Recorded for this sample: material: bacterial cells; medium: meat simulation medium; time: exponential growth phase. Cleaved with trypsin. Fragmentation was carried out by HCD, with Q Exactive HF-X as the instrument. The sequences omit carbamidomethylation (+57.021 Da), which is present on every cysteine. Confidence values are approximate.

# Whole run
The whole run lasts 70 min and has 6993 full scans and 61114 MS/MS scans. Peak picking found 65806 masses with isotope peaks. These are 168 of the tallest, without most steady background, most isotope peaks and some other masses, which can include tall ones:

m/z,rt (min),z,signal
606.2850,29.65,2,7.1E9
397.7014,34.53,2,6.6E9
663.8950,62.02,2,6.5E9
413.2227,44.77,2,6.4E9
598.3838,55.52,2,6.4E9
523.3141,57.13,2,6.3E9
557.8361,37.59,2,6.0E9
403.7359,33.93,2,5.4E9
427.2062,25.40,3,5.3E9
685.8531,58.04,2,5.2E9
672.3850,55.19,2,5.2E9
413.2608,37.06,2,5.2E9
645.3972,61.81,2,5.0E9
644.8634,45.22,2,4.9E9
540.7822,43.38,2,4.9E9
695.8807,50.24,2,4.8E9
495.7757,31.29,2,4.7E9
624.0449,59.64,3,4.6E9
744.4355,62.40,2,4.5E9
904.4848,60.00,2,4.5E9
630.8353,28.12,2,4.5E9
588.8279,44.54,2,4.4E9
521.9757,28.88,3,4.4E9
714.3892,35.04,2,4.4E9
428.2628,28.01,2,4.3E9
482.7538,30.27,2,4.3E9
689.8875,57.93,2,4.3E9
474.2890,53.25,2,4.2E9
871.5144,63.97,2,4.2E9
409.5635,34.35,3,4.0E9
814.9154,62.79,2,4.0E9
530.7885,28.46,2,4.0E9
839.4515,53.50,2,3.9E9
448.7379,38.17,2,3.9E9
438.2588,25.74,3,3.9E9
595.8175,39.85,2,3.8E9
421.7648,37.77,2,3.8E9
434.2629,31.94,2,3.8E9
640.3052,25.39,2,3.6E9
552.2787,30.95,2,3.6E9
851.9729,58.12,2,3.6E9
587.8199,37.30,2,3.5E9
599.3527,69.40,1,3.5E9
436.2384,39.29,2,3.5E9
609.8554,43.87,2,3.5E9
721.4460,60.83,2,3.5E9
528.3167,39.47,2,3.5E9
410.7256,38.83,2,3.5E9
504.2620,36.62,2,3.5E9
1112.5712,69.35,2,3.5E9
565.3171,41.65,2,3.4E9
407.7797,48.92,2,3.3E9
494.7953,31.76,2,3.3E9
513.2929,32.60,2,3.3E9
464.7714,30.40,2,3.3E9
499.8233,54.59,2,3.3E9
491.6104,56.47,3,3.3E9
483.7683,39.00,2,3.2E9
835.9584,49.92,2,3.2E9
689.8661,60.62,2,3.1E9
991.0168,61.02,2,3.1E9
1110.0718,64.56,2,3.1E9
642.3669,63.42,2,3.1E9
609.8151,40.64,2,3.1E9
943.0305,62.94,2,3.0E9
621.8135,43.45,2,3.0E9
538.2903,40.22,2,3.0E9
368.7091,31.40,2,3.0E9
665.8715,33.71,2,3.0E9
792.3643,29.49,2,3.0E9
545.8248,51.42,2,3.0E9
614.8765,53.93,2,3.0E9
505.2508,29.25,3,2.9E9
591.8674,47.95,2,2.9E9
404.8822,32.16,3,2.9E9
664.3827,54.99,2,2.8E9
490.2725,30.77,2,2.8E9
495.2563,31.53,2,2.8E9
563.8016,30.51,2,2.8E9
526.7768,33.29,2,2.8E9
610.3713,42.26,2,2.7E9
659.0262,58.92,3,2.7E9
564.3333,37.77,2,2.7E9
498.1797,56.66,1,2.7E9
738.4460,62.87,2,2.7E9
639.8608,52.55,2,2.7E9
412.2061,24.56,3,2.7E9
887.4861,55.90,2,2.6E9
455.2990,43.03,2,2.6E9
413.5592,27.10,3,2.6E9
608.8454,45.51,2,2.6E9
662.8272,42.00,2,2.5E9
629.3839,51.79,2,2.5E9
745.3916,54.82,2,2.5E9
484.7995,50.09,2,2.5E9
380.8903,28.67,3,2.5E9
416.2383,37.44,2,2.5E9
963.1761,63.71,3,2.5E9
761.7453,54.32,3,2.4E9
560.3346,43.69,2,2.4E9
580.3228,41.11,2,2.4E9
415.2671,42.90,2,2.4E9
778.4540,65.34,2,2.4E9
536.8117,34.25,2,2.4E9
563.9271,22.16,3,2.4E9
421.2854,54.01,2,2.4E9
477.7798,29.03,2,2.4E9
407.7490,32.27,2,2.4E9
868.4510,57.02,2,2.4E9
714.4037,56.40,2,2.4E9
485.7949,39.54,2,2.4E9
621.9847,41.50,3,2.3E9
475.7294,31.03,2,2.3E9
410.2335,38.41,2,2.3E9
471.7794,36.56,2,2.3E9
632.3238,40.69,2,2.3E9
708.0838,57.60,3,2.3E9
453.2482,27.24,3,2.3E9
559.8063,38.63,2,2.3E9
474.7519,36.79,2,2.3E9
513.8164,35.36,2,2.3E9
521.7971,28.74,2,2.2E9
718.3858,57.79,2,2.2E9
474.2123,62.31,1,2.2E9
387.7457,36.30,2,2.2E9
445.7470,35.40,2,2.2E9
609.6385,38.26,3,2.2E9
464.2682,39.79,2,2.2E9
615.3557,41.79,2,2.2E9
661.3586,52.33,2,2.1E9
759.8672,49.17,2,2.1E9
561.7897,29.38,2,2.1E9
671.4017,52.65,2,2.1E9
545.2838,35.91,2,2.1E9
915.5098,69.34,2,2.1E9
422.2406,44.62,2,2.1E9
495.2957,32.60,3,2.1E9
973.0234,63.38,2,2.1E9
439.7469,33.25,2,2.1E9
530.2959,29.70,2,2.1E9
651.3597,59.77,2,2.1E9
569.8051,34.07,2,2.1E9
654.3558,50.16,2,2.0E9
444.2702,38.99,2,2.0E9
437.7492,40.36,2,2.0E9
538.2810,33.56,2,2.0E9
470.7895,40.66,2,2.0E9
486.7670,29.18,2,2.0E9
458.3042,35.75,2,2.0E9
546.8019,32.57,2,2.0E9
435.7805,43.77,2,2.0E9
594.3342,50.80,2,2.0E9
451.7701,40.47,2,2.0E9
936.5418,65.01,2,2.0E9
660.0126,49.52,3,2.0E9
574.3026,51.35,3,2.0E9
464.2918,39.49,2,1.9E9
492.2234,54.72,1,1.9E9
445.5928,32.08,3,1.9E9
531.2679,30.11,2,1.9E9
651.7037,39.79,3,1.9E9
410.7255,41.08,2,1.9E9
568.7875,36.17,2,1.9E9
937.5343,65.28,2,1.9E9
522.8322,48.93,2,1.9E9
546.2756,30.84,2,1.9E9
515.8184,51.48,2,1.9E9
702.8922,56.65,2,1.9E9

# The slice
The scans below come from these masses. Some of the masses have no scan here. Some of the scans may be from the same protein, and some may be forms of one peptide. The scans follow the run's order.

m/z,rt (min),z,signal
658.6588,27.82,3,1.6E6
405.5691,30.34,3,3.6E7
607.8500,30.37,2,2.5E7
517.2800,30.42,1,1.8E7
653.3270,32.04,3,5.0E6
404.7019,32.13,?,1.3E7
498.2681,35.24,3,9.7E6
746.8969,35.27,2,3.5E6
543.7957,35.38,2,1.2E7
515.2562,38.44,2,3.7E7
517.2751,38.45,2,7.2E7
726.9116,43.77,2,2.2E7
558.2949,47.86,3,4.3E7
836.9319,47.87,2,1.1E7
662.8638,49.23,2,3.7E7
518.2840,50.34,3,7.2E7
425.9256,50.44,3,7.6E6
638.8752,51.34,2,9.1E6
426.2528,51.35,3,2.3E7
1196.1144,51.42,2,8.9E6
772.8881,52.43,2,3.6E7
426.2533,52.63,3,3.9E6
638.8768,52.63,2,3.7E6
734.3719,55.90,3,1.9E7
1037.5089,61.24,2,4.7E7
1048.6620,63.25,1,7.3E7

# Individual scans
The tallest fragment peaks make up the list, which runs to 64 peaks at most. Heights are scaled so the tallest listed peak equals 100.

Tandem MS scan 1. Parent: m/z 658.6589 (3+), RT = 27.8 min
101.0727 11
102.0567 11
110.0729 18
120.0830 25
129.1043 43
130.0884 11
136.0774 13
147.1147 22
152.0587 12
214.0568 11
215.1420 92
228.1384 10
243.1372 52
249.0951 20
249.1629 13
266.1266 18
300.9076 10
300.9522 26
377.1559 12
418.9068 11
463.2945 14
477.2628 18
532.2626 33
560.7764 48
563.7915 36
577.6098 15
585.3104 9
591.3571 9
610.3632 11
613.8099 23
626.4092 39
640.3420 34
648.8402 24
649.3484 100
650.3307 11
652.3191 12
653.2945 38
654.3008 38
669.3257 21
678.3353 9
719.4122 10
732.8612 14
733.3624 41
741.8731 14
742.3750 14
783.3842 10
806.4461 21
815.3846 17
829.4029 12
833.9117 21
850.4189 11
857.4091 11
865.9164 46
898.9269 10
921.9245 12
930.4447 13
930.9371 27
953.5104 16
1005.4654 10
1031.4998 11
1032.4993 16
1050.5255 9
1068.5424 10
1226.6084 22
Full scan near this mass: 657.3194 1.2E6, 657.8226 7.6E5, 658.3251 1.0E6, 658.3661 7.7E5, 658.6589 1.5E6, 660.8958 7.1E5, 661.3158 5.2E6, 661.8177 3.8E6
Assignment: IETM[Oxidation]QQGTDFSQQSTKK picked at isotope +1
Chance of being right: 99%
Other contenders: none
Matched peaks:
147.11,y1
463.29,y4
591.36,y5
719.41,y6
806.45,y7
953.51,y8
477.26,y8^2
1068.54,y9
585.31,y10^2
1226.61,y11
613.81,y11^2
741.87,y13^2
815.38,y14^2
865.92,y15^2
577.61,y15^3
930.44,y16^2
243.14,b2
129.10,y1-18
130.09,y1-17
1050.53,y9-18
669.33,y12-17^2
732.86,y13-18^2
733.36,y13-17^2
833.91,y15-64^2
857.41,y15-17^2
921.92,y16-17^2
215.14,a2
652.32,p-18^3
377.16,internal TM[Oxidation]Q
101.07,immonium Q
102.06,immonium E
120.08,immonium F
742.38,y13^2 iso1

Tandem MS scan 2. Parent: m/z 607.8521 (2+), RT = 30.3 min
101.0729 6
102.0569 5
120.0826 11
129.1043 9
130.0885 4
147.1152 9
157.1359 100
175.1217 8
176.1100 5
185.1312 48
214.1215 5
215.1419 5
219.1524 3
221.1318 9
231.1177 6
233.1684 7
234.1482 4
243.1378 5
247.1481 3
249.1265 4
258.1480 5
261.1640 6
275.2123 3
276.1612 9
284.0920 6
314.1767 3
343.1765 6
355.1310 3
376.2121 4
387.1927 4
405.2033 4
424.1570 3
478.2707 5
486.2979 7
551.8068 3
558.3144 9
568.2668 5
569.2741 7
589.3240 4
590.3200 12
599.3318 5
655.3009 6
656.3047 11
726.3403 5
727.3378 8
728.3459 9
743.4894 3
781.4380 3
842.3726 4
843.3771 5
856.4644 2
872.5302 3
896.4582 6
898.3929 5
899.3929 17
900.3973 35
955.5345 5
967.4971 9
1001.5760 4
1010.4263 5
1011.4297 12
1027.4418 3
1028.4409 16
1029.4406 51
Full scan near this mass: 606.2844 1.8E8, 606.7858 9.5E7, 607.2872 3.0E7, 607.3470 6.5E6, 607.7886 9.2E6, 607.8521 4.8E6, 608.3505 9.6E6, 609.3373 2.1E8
Assignment: VNEENQLLKK
Chance of being right: 90%
Other contenders: none
Matched peaks:
147.12,y1
275.21,y2
743.49,y6
872.53,y7
1001.58,y8
558.31,y9^2
214.12,b2
129.10,y1-18
130.09,y1-17
599.33,p-17^2
101.07,immonium Q
102.06,immonium E
Probably co-isolated: ALEGDASYEEK, charge 2, m/z 606.28; its peaks: b2 185.13, y2 276.16, b3 314.18, y3 405.20, y4 568.27, y5 655.30, y6 726.34, y8 898.39, y9 1027.44

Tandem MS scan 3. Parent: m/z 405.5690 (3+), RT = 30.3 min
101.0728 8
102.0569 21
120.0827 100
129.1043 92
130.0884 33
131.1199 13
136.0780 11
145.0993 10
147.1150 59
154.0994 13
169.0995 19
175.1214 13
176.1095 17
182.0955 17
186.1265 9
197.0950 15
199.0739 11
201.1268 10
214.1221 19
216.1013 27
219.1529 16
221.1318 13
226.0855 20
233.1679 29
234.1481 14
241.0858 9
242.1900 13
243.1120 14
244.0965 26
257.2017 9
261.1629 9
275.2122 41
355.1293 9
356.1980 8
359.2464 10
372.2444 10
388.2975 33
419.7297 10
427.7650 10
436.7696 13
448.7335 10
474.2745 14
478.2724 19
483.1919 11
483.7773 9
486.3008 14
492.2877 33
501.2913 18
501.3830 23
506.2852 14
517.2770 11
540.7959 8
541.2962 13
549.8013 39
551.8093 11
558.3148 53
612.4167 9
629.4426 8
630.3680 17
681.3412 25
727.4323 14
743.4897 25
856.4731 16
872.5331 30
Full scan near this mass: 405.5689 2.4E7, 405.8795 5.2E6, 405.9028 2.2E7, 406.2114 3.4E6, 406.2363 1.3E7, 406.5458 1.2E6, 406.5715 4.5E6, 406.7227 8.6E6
Same neutral mass as scan 2, at another charge and at about the same time. The peaks in common include that scan's b2, y1, y2, y6, y7 and y9^2.
Assignment: VNEENQLLKK
Chance of being right: 99%
Other contenders: none
Matched peaks:
147.12,y1
275.21,y2
388.30,y3
501.38,y4
629.44,y5
743.49,y6
372.24,y6^2
872.53,y7
436.77,y7^2
501.29,y8^2
558.31,y9^2
214.12,b2
129.10,y1-18
130.09,y1-17
257.20,y2-18
612.42,y5-17
427.77,y7-18^2
492.29,y8-18^2
549.80,y9-17^2
197.10,b2-17
186.13,a2
356.20,internal NQL
101.07,immonium Q
102.06,immonium E

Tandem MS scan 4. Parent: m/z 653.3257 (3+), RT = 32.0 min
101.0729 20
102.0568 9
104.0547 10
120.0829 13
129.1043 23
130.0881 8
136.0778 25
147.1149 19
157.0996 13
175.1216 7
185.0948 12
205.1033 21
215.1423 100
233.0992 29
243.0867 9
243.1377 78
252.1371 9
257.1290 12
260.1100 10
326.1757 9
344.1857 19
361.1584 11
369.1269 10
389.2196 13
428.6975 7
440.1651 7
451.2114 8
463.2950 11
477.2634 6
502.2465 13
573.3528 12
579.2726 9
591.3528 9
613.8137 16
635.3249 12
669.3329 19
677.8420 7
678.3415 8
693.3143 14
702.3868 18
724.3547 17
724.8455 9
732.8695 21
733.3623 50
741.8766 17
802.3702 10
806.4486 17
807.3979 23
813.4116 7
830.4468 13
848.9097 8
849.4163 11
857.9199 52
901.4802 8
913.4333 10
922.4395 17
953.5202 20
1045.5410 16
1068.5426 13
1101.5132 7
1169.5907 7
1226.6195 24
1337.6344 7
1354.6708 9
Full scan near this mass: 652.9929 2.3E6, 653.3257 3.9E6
Assignment: IETMQQGTDFSQQSTKK picked at isotope +1
Chance of being right: 99%
Other contenders: none
Matched peaks:
147.11,y1
463.30,y4
591.35,y5
806.45,y7
953.52,y8
477.26,y8^2
1068.54,y9
1169.59,y10
1226.62,y11
613.81,y11^2
1354.67,y12
677.84,y12^2
741.88,y13^2
807.40,y14^2
857.92,y15^2
922.44,y16^2
243.14,b2
344.19,b3
129.10,y1-18
130.09,y1-17
702.39,y6-17
669.33,y12-17^2
732.87,y13-18^2
733.36,y13-17^2
848.91,y15-18^2
849.42,y15-17^2
913.43,y16-18^2
326.18,b3-18
215.14,a2
205.10,internal TM-28
233.10,internal TM
257.13,internal QQ
260.11,internal MQ
361.16,internal TMQ
101.07,immonium Q
102.06,immonium E
104.05,immonium M
120.08,immonium F
678.34,y12^2 iso1

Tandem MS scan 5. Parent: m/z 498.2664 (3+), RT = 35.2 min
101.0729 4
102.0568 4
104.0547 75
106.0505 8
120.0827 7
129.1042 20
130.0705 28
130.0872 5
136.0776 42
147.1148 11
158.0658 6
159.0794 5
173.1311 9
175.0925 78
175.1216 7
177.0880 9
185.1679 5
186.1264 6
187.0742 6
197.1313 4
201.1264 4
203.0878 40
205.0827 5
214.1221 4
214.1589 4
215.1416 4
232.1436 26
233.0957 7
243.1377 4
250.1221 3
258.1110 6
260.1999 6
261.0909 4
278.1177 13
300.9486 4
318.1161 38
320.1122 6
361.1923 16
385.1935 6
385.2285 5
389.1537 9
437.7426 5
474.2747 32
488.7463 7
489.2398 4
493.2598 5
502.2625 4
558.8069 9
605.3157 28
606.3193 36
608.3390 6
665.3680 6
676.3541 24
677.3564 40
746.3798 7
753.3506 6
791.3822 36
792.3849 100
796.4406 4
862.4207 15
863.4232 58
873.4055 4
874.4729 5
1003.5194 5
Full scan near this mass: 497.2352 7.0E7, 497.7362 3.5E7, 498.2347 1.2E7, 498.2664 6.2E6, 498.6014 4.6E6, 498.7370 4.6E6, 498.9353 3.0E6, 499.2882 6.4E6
Assignment: YNVLEKENNELK
Chance of being right: 90%
Other contenders: none
Matched peaks:
147.11,y1
260.20,y2
746.38,y6
874.47,y7
437.74,y7^2
1003.52,y8
502.26,y8^2
558.81,y9^2
608.34,y10^2
665.37,y11^2
278.12,b2
129.10,y1-18
130.09,y1-17
493.26,y8-18^2
261.09,b2-17
250.12,a2
102.06,immonium E
136.08,immonium Y
Probably co-isolated: MADAMIEGR, charge 2, m/z 497.24; its peaks: y1 175.12, b2 203.09, y2 232.14, b3 318.12, b4 389.15, y4 474.27, y5 605.32, y6 676.35, y7 791.38, y8 862.42

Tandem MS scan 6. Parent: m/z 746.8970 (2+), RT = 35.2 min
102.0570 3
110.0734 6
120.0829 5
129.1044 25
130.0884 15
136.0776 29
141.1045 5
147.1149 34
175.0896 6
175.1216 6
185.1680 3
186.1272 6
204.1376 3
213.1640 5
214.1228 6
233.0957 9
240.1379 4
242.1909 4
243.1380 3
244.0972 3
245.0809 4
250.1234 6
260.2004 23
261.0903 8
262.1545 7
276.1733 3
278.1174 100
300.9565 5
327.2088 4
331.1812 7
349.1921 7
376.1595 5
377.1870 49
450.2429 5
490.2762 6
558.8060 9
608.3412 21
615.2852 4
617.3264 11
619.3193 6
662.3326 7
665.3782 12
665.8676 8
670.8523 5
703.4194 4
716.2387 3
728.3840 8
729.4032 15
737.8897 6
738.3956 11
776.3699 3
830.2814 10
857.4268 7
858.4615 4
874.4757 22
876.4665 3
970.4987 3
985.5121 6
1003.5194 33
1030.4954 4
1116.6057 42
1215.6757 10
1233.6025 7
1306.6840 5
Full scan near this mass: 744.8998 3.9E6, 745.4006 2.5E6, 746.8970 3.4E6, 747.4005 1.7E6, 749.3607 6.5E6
The same neutral mass as scan 5, in a different charge state and at about the same time. The peaks in common include scan 5's b2, y1, y2, y7, y8, y9^2 and y10^2.
Assignment: YNVLEKENNELK
Chance of being right: 99%
Other contenders: none
Matched peaks:
147.11,y1
260.20,y2
874.48,y7
1003.52,y8
1116.61,y9
558.81,y9^2
1215.68,y10
608.34,y10^2
278.12,b2
377.19,b3
490.28,b4
619.32,b5
876.47,b7
1233.60,b10
129.10,y1-18
130.09,y1-17
242.19,y2-18
985.51,y8-18
261.09,b2-17
729.40,b6-18
250.12,a2
349.19,a3
737.89,p-18^2
185.17,internal VL-28
186.13,internal NV-28
213.16,internal VL
214.12,internal NV
243.14,internal LE
244.10,internal EN
327.21,internal NVL
102.06,immonium E
136.08,immonium Y

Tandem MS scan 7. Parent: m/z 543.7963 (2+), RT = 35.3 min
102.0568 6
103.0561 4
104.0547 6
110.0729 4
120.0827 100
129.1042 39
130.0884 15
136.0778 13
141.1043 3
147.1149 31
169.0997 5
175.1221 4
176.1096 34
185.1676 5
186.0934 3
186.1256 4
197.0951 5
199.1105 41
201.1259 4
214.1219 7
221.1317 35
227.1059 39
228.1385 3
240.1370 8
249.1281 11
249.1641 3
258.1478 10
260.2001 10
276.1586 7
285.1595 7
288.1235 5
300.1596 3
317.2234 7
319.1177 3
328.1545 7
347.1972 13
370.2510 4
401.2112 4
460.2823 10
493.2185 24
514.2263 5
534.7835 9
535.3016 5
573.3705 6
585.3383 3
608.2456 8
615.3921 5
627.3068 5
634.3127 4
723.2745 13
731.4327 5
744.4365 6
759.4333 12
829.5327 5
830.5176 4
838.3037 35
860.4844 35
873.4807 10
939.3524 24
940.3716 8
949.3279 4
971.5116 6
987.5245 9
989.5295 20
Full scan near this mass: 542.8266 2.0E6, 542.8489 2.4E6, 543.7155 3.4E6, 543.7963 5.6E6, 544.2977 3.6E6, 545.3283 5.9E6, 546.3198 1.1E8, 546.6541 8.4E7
Against scan 3, this peptide measures about 128.11 Da lighter. Shared peaks include scan 3's b2 and y1. Moved by the same mass: scan 3's y6 to 615.39 (y5 here), y7 to 744.44 (y6 here).
Assignment: VNEENQLLK
Chance of being right: 90%
Other contenders: none
Matched peaks:
147.11,y1
260.20,y2
615.39,y5
744.44,y6
873.48,y7
987.52,y8
214.12,b2
129.10,y1-18
130.09,y1-17
197.10,b2-17
186.13,a2
102.06,immonium E

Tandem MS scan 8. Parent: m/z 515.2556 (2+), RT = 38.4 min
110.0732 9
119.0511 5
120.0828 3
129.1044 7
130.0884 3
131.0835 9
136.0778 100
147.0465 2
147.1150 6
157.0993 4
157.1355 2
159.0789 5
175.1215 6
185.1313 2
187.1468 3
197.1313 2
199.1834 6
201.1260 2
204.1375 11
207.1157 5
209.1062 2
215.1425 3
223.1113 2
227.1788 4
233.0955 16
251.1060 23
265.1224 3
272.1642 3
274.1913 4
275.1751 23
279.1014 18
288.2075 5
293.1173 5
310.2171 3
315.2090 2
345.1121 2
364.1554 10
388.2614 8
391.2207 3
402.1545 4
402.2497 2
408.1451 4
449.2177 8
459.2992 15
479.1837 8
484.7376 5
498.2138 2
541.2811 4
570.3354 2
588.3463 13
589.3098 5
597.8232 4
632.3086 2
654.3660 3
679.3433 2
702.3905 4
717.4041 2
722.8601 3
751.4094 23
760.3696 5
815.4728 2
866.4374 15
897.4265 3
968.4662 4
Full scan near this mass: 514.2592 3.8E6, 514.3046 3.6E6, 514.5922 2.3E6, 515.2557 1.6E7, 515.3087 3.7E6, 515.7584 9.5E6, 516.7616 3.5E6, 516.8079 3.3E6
Assignment: YDYEAIAGK
Chance of being right: 99%
Other contenders: none
Matched peaks:
147.12,y1
204.14,y2
275.18,y3
388.26,y4
459.30,y5
588.35,y6
751.41,y7
866.44,y8
279.10,b2
129.10,y1-18
130.09,y1-17
570.34,y6-18
251.11,a2
157.14,internal AI-28
185.13,internal AI
265.12,internal YE-28
293.12,internal YE
364.16,internal YEA
408.15,internal DYE
479.18,internal DYEA
136.08,immonium Y

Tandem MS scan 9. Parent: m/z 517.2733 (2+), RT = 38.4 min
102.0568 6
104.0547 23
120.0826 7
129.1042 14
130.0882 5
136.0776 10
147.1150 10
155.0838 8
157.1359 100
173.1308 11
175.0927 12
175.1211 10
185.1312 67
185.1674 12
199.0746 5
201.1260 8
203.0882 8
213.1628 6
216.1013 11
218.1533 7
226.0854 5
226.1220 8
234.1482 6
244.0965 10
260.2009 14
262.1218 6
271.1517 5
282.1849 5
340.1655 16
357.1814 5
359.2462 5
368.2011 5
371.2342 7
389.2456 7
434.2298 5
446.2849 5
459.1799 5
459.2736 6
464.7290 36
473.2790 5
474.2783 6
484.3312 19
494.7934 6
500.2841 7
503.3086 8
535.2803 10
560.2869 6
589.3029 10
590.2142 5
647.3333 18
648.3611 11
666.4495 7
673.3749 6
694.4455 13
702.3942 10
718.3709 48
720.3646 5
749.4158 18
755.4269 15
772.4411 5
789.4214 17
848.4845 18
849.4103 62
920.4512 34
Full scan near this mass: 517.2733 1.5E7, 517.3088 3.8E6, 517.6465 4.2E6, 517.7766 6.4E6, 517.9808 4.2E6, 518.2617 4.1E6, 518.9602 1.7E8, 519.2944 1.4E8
Assignment: LAMAEEELK
Chance of being right: 99%
Other contenders: none
Matched peaks:
147.12,y1
260.20,y2
389.25,y3
647.33,y5
718.37,y6
849.41,y7
920.45,y8
185.13,b2
129.10,y1-18
130.09,y1-17
371.23,y3-18
157.14,a2
175.09,internal AM-28
203.09,internal AM
459.18,internal AEEE
102.06,immonium E
104.05,immonium M
Probably co-isolated: AIVTLTAESK, charge 2, m/z 516.81; its peaks: y2 234.15, y4 434.23, y5 535.28, y6 648.36, y7 749.42, y8 848.48

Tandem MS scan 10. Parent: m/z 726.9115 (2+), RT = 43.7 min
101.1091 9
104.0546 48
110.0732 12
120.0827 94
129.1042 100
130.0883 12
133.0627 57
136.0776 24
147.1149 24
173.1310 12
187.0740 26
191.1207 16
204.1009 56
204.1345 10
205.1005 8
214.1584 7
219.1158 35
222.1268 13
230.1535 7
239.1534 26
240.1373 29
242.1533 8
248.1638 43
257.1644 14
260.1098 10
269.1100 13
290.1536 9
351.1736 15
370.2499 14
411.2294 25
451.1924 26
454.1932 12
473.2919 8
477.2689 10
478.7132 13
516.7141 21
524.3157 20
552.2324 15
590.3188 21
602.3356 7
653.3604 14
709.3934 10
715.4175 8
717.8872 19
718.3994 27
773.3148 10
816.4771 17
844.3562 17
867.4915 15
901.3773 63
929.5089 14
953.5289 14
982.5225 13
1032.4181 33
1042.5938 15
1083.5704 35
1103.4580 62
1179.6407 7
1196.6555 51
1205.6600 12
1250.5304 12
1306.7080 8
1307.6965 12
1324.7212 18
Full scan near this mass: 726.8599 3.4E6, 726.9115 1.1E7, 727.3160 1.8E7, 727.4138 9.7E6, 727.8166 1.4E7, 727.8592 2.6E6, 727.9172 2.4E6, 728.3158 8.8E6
Assignment: KQLTDTIELYTK
Chance of being right: 99%
Other contenders: none
Matched peaks:
147.11,y1
248.16,y2
411.23,y3
524.32,y4
653.36,y5
867.49,y7
982.52,y8
1083.57,y9
1196.66,y10
1324.72,y11
257.16,b2
370.25,b3
929.51,b8
1042.59,b9
1205.66,b10
1306.71,b11
129.10,y1-18
130.09,y1-17
230.15,y2-18
1179.64,y10-17
590.32,y10-17^2
1307.70,y11-17
239.15,b2-18
240.14,b2-17
101.11,a1
718.40,p-17^2
136.08,immonium Y

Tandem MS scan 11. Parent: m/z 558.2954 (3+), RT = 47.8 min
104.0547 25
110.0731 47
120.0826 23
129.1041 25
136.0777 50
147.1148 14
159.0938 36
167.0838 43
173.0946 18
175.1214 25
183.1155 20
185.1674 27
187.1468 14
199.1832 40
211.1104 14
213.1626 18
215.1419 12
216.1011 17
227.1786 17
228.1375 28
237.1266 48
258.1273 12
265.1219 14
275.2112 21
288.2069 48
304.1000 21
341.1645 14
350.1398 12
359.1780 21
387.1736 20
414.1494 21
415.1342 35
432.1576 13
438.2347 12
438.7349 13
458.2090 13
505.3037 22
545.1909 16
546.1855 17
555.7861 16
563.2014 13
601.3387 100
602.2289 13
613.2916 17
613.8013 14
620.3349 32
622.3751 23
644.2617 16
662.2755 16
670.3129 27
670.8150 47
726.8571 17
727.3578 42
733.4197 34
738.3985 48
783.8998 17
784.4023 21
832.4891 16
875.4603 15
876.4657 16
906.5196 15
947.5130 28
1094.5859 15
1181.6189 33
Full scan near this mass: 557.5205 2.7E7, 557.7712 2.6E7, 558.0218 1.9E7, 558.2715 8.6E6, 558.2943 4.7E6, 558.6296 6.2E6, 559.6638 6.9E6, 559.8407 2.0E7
Assignment: INTYSFDVLDTEKK
Chance of being right: 99%
Other contenders: none
Matched peaks:
147.11,y1
275.21,y2
505.30,y4
620.33,y5
733.42,y6
832.49,y7
947.51,y8
1094.59,y9
1181.62,y10
228.14,b2
129.10,y1-18
211.11,b2-17
350.14,internal SFD
120.08,immonium F
136.08,immonium Y
Probably co-isolated: QMGDMVIIDDYAHHPSEIR, charge 4, m/z 557.52; its peaks: y1 175.12, y2 288.21, b4 432.16, b5 563.20, y5 601.34, b6 662.28, y6 738.40, y7 875.46

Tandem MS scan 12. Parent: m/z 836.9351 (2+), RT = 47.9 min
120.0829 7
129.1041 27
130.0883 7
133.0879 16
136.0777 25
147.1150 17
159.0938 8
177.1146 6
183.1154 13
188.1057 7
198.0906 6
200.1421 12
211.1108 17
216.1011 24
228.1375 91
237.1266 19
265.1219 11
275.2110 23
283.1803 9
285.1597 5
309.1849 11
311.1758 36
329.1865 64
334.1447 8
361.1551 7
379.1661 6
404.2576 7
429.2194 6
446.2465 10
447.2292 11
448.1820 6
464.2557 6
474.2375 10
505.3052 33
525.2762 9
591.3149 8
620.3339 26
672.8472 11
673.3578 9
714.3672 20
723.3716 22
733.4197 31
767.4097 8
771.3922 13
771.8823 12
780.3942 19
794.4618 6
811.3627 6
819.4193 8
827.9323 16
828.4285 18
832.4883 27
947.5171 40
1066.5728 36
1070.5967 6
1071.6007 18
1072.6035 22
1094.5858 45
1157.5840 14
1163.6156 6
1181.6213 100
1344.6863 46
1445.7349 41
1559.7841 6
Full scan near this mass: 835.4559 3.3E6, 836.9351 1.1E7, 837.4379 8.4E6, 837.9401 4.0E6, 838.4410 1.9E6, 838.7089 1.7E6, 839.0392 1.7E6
Same neutral mass as scan 11, at another charge and at about the same time. Recurring here: that scan's y2, y4, y5, y6, y7, y8, y9 and y10.
Assignment: INTYSFDVLDTEKK
Chance of being right: 99%
Other contenders: none
Matched peaks:
147.12,y1
275.21,y2
404.26,y3
505.31,y4
620.33,y5
733.42,y6
832.49,y7
947.52,y8
1094.59,y9
1181.62,y10
591.31,y10^2
1344.69,y11
672.85,y11^2
1445.73,y12
723.37,y12^2
1559.78,y13
780.39,y13^2
228.14,b2
329.19,b3
129.10,y1-18
130.09,y1-17
1163.62,y10-18
714.37,y12-18^2
771.39,y13-18^2
771.88,y13-17^2
211.11,b2-17
311.18,b3-18
474.24,b4-18
200.14,a2
827.93,p-18^2
828.43,p-17^2
188.11,internal NT-28
198.09,internal NT-18
216.10,internal NT
237.13,internal TY-28
265.12,internal TY
361.16,internal NTY-18
379.17,internal NTY
120.08,immonium F
136.08,immonium Y

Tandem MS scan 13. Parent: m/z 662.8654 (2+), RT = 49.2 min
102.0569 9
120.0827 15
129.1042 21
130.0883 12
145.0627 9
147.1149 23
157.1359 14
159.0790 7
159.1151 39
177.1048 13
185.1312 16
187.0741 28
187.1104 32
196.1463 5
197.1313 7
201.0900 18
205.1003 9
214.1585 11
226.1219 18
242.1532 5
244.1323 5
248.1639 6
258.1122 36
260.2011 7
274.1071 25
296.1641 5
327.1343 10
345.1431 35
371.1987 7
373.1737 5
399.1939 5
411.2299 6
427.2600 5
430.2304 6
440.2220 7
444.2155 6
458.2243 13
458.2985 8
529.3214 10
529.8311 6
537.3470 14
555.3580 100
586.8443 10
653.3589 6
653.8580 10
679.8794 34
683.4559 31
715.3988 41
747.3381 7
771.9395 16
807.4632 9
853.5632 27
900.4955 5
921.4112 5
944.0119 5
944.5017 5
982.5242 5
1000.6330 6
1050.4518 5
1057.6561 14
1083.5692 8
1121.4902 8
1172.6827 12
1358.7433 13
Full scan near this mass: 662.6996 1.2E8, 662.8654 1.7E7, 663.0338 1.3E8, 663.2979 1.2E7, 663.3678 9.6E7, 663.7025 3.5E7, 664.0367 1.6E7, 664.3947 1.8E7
Compared with scan 10, this peptide measures about 128.09 Da lighter. Shared peaks include scan 10's y1, y2, y3, y5, y8 and y9. Moved by the same mass: scan 10's b3 to 242.15 (b2 here).
Assignment: QLTDTIELYTK
Chance of being right: 90%
Other contenders: none
Matched peaks:
147.11,y1
248.16,y2
411.23,y3
653.36,y5
982.52,y8
1083.57,y9
242.15,b2
129.10,y1-18
130.09,y1-17
440.22,b4-18
214.16,a2
653.86,p-18^2
102.06,immonium E
Probably co-isolated: VSGEALAGEDGFGIKPPTIK, charge 3, m/z 662.70; its peaks: b2 187.11, b3 244.13, y2 260.20, b4 373.17, b5 444.22, y5 555.36, y6 683.46, y8 853.56, y9 1000.63, y10 1057.66, y11 1172.68, y13 1358.74

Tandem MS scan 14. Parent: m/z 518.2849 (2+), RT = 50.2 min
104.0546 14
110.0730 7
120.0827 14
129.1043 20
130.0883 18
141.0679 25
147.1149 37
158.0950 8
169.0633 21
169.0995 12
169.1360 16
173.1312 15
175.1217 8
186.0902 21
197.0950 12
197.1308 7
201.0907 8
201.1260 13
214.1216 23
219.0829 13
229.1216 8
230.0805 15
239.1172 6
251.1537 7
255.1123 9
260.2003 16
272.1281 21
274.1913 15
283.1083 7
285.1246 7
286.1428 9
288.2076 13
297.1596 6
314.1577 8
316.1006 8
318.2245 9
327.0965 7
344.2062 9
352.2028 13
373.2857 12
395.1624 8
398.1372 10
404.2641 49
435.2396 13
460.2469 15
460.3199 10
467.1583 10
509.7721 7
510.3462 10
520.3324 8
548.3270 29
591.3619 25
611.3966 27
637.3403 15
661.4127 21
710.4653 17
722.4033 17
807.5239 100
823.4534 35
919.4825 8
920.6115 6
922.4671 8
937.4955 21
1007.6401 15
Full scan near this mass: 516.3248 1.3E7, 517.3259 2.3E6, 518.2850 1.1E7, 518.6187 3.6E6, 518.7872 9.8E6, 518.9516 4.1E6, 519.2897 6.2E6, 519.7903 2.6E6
Assignment: LN[Deamidated]GLFTDVR
Chance of being right: 90%
Other contenders: none
Matched peaks:
175.12,y1
274.19,y2
637.34,y5
229.12,b2
286.14,b3
158.10,y1-17
201.13,a2
509.77,p-17^2
120.08,immonium F

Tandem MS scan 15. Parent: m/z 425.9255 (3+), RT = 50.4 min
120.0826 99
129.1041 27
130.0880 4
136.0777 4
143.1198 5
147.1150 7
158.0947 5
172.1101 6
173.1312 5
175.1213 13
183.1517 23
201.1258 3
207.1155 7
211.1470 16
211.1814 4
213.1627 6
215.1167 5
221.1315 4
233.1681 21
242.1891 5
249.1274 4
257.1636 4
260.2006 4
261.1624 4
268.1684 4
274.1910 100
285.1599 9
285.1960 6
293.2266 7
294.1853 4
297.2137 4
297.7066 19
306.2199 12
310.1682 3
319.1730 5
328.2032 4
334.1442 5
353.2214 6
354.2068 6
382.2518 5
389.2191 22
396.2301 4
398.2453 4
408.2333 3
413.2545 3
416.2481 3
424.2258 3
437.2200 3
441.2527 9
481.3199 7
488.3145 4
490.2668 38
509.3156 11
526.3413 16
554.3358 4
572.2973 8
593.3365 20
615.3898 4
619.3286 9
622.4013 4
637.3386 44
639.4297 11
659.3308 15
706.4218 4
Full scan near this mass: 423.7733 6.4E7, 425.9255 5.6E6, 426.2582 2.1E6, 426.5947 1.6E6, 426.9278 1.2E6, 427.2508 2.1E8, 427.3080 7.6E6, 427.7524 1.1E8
Relative to scan 14, this peptide measures about 240.20 Da heavier. Recurring here: that scan's y1, y2 and y5. Shifted by that mass: that scan's b3 to 526.34 (b5 here).
Assignment: LKLNGLFTDVR
Chance of being right: 99%
Other contenders: none
Matched peaks:
175.12,y1
274.19,y2
389.22,y3
490.27,y4
637.34,y5
319.17,y5^2
242.19,b2
526.34,b5
639.43,b6
158.09,y1-17
257.16,y2-17
619.33,y5-18
310.17,y5-18^2
509.32,b5-17
622.40,b6-17
221.13,internal FT-28
233.17,internal LF-28
249.13,internal FT
261.16,internal LF
285.16,internal LNG
398.25,internal LNGL
413.25,internal KLNG
120.08,immonium F

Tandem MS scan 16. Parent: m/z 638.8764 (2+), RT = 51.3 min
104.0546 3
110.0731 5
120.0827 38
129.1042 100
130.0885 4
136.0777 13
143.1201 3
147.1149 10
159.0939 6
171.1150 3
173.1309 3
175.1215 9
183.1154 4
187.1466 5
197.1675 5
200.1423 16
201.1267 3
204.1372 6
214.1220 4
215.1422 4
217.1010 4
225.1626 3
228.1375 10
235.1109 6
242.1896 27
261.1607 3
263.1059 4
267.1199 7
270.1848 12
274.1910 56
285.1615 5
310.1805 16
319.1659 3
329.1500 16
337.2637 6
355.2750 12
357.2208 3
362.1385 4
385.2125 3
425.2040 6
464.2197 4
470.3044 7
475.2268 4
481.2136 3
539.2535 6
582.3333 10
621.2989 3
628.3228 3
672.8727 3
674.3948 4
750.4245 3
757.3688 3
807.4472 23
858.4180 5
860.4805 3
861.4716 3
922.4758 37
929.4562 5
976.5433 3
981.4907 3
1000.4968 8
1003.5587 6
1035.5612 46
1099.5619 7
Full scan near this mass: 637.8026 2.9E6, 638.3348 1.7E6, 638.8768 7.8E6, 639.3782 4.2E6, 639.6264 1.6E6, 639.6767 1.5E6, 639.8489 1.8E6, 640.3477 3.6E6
Compared with scan 15, the neutral mass is about 0.98 Da heavier. The peaks in common include that scan's b2, y1 and y2.
Assignment: LKLN[Deamidated]GLFTDVR
Chance of being right: 99%
Other contenders: none
Matched peaks:
175.12,y1
274.19,y2
750.42,y6
807.45,y7
922.48,y8
1035.56,y9
582.33,y10^2
242.19,b2
355.28,b3
470.30,b4
1003.56,b9
225.16,b2-17
337.26,b3-18
143.12,internal GL-28
171.12,internal GL
357.22,internal KLN[Deamidated]
120.08,immonium F

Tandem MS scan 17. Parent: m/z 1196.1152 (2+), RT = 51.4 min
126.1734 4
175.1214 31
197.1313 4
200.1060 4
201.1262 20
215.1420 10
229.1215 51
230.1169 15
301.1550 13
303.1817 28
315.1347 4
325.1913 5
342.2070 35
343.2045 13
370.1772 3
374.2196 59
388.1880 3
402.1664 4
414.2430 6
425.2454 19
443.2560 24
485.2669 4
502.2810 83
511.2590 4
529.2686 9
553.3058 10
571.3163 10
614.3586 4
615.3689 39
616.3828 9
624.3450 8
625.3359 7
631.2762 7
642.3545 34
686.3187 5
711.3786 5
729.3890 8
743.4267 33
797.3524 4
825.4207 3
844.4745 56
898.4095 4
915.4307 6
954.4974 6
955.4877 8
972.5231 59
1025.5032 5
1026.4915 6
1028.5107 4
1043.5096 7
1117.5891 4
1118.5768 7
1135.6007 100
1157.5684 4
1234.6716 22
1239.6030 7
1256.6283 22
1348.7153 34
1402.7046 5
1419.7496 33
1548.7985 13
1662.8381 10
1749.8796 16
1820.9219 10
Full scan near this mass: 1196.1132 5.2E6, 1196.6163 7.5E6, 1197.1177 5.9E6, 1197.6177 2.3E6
Assignment: DIITQASNEANVYQTQIQAQR
Chance of being right: 99%
Other contenders: none
Matched peaks:
175.12,y1
303.18,y2
374.22,y3
502.28,y4
615.37,y5
743.43,y6
844.47,y7
1135.60,y9
1234.67,y10
1348.72,y11
1419.75,y12
1548.80,y13
1662.84,y14
1749.88,y15
1820.92,y16
229.12,b2
342.21,b3
443.26,b4
571.32,b5
642.35,b6
729.39,b7
1043.51,b10
1157.57,b11
1256.63,b12
1117.59,y9-18
1118.58,y9-17
425.25,b4-18
553.31,b5-18
624.35,b6-18
711.38,b7-18
825.42,b8-18
1026.49,b10-17
1239.60,b12-17
201.13,a2
614.36,a6
197.13,internal IT-18
200.11,internal QA
215.14,internal IT
230.12,internal TQ
301.16,internal TQA
315.13,internal NEA
325.19,internal ITQ-18
343.20,internal ITQ
388.19,internal TQAS
402.17,internal ASNE
414.24,internal ITQA

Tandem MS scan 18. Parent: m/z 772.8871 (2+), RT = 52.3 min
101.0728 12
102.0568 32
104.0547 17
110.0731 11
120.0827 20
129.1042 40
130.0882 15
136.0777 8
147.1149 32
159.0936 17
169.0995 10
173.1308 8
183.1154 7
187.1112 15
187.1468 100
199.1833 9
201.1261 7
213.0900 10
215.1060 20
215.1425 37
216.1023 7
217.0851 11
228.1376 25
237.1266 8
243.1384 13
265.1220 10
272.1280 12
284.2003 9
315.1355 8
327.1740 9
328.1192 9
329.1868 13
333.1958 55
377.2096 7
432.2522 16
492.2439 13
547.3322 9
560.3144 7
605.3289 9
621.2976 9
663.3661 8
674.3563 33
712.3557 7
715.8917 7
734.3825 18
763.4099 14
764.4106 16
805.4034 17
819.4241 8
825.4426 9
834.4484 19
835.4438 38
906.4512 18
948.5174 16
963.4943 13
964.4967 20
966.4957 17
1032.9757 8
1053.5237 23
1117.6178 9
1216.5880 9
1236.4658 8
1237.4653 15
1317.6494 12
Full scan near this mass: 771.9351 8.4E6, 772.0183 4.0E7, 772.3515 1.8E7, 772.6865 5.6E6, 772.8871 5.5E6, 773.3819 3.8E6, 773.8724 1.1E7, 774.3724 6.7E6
Against scan 12, this peptide measures about 128.10 Da lighter. The peaks in common include scan 12's b2, b3 and y1. Shifted by that mass: that scan's y4 to 377.21 (y3 here), y6 to 605.33 (y5 here), y8 to 819.42 (y7 here), y9 to 966.50 (y8 here), y11 to 1216.59 (y10 here).
Assignment: INTYSFDVLDTEK
Chance of being right: 99%
Other contenders: none
Matched peaks:
147.11,y1
377.21,y3
605.33,y5
819.42,y7
966.50,y8
1216.59,y10
1317.65,y11
228.14,b2
329.19,b3
492.24,b4
1053.52,b9
129.10,y1-18
130.09,y1-17
102.06,immonium E
120.08,immonium F
136.08,immonium Y

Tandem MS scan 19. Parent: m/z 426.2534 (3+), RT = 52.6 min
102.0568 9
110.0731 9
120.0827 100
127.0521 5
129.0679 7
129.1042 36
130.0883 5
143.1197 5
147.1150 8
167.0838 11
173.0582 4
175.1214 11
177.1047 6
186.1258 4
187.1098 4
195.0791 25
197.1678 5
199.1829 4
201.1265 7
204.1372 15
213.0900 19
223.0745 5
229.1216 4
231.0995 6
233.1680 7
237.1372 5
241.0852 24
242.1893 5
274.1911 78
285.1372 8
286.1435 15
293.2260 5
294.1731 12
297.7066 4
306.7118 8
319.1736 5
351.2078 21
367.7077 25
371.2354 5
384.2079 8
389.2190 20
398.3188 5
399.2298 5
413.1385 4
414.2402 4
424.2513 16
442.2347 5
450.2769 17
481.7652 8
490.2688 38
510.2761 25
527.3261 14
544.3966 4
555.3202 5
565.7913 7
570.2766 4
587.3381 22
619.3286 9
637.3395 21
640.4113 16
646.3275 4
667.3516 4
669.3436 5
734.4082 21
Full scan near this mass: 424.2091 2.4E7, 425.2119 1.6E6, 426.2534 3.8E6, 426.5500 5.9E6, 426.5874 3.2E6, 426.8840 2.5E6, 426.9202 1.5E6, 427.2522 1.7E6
The same neutral mass as scan 16, at another charge. The peaks in common include that scan's b2, y1 and y2.
Assignment: LKLN[Deamidated]GLFTDVR
Chance of being right: 95%
Other contenders: none
Matched peaks:
175.12,y1
274.19,y2
389.22,y3
490.27,y4
637.34,y5
319.17,y5^2
242.19,b2
527.33,b5
640.41,b6
619.33,y5-18
286.14,internal LN[Deamidated]G
399.23,internal LN[Deamidated]GL
414.24,internal KLN[Deamidated]G
120.08,immonium F

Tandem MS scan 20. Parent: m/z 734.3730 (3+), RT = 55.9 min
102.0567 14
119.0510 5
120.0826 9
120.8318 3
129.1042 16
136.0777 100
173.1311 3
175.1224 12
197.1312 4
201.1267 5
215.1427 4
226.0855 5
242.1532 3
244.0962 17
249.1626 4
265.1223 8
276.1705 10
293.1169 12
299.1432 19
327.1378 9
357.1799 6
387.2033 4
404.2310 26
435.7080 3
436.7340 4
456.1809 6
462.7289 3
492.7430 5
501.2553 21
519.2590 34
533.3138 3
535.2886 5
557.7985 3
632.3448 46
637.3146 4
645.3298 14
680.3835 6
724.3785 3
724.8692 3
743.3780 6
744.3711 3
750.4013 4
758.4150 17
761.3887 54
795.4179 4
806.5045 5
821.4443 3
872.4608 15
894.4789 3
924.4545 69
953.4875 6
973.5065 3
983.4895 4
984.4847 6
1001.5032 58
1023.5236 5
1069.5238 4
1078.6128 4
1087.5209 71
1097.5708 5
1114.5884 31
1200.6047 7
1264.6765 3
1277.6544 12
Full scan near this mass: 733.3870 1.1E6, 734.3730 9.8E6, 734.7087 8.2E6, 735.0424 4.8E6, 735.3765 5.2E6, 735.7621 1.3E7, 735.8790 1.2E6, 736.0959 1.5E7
Assignment: KSLSNDINEIYYELDQTR
Chance of being right: 99%
Other contenders: none
Matched peaks:
175.12,y1
276.17,y2
404.23,y3
519.26,y4
632.34,y5
761.39,y6
924.45,y7
462.73,y7^2
1087.52,y8
1200.60,y9
645.33,b6
758.42,b7
872.46,b8
436.73,b8^2
1001.50,b9
501.26,b9^2
1114.59,b10
557.80,b10^2
1277.65,b11
387.20,y3-17
743.38,y6-18
984.48,y16-18^2
983.49,b9-18
492.74,b9-17^2
1097.57,b10-17
973.51,a9
173.13,internal SL-28
201.13,internal SL
226.09,internal NE-18
244.10,internal NE
265.12,internal YE-28
293.12,internal YE
299.14,internal YY-28
327.14,internal YY
357.18,internal INE
456.18,internal YYE
102.06,immonium E
136.08,immonium Y

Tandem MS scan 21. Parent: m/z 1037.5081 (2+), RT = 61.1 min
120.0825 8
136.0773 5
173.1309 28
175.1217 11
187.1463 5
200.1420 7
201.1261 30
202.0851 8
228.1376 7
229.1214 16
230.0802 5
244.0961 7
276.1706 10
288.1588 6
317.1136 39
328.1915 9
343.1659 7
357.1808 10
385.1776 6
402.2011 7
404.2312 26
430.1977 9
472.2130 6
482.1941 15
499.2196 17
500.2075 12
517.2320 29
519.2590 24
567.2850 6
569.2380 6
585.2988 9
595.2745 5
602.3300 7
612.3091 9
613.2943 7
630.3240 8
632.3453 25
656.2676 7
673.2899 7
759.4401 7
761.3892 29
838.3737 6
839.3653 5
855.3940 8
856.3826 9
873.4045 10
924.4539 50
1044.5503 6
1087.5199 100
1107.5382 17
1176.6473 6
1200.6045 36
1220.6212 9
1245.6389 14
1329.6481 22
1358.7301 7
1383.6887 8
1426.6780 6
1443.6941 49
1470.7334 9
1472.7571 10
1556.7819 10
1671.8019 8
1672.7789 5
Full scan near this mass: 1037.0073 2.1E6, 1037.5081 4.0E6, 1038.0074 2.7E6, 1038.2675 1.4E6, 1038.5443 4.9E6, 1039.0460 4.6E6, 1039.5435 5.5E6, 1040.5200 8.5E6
Assignment: SLSNDINEIYYELDQTR picked at isotope +1
Chance of being right: 99%
Other contenders: none
Matched peaks:
175.12,y1
276.17,y2
404.23,y3
519.26,y4
632.35,y5
761.39,y6
924.45,y7
1087.52,y8
1200.60,y9
1329.65,y10
1443.69,y11
1556.78,y12
1671.80,y13
201.13,b2
288.16,b3
402.20,b4
517.23,b5
630.32,b6
873.40,b8
1426.68,y11-17
385.18,b4-17
499.22,b5-18
500.21,b5-17
612.31,b6-18
613.29,b6-17
855.39,b8-18
856.38,b8-17
173.13,a2
200.14,internal IN-28
202.09,internal SN
228.14,internal IN
229.12,internal DI
230.08,internal ND
244.10,internal NE
317.11,internal SND
343.17,internal NDI
357.18,internal INE
430.20,internal LSND
472.21,internal DINE
136.08,immonium Y

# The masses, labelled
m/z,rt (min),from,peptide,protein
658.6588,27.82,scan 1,IETM[Oxidation]QQGTDFSQQSTKK picked at isotope +1,Uncharacterized protein (A0A7Z8G5R7)
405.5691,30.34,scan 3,VNEENQLLKK,Uncharacterized protein (A0A7Z8G5R7)
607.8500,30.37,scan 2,VNEENQLLKK,Uncharacterized protein (A0A7Z8G5R7)
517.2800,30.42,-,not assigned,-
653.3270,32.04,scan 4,IETMQQGTDFSQQSTKK picked at isotope +1,Uncharacterized protein (A0A7Z8G5R7)
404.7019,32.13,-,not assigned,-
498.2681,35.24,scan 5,YNVLEKENNELK,Uncharacterized protein (A0A7Z8G5R7)
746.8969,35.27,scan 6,YNVLEKENNELK,Uncharacterized protein (A0A7Z8G5R7)
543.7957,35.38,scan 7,VNEENQLLK,Uncharacterized protein (A0A7Z8G5R7)
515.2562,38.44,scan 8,YDYEAIAGK,Uncharacterized protein (A0A7Z8G5R7)
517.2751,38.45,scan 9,LAMAEEELK,Uncharacterized protein (A0A7Z8G5R7)
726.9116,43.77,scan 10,KQLTDTIELYTK,Uncharacterized protein (A0A7Z8G5R7)
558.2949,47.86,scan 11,INTYSFDVLDTEKK,Uncharacterized protein (A0A7Z8G5R7)
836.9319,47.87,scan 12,INTYSFDVLDTEKK,Uncharacterized protein (A0A7Z8G5R7)
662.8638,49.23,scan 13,QLTDTIELYTK,Uncharacterized protein (A0A7Z8G5R7)
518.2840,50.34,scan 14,LN[Deamidated]GLFTDVR,Uncharacterized protein (A0A7Z8G5R7)
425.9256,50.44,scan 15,LKLNGLFTDVR,Uncharacterized protein (A0A7Z8G5R7)
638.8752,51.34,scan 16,LKLN[Deamidated]GLFTDVR,Uncharacterized protein (A0A7Z8G5R7)
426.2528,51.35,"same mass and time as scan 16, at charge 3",LKLN[Deamidated]GLFTDVR,Uncharacterized protein (A0A7Z8G5R7)
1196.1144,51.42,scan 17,DIITQASNEANVYQTQIQAQR,Uncharacterized protein (A0A7Z8G5R7)
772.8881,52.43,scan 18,INTYSFDVLDTEK,Uncharacterized protein (A0A7Z8G5R7)
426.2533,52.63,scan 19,LKLN[Deamidated]GLFTDVR,Uncharacterized protein (A0A7Z8G5R7)
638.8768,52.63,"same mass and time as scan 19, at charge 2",LKLN[Deamidated]GLFTDVR,Uncharacterized protein (A0A7Z8G5R7)
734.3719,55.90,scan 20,KSLSNDINEIYYELDQTR,Uncharacterized protein (A0A7Z8G5R7)
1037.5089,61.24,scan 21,SLSNDINEIYYELDQTR picked at isotope +1,Uncharacterized protein (A0A7Z8G5R7)
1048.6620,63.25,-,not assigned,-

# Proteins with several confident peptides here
- Scans 1, 2, 3, 4, 5, 6, 7, 8, 9, 10, 11, 12, 13, 14, 15, 16, 17, 18, 19, 20 and 21: 15 peptides of Uncharacterized protein (CKN69_04945, A0A7Z8G5R7). These scans cover residues 54-62, 81-89, 102-139, 144-157, 161-172 and 195-244 of its 259 residues.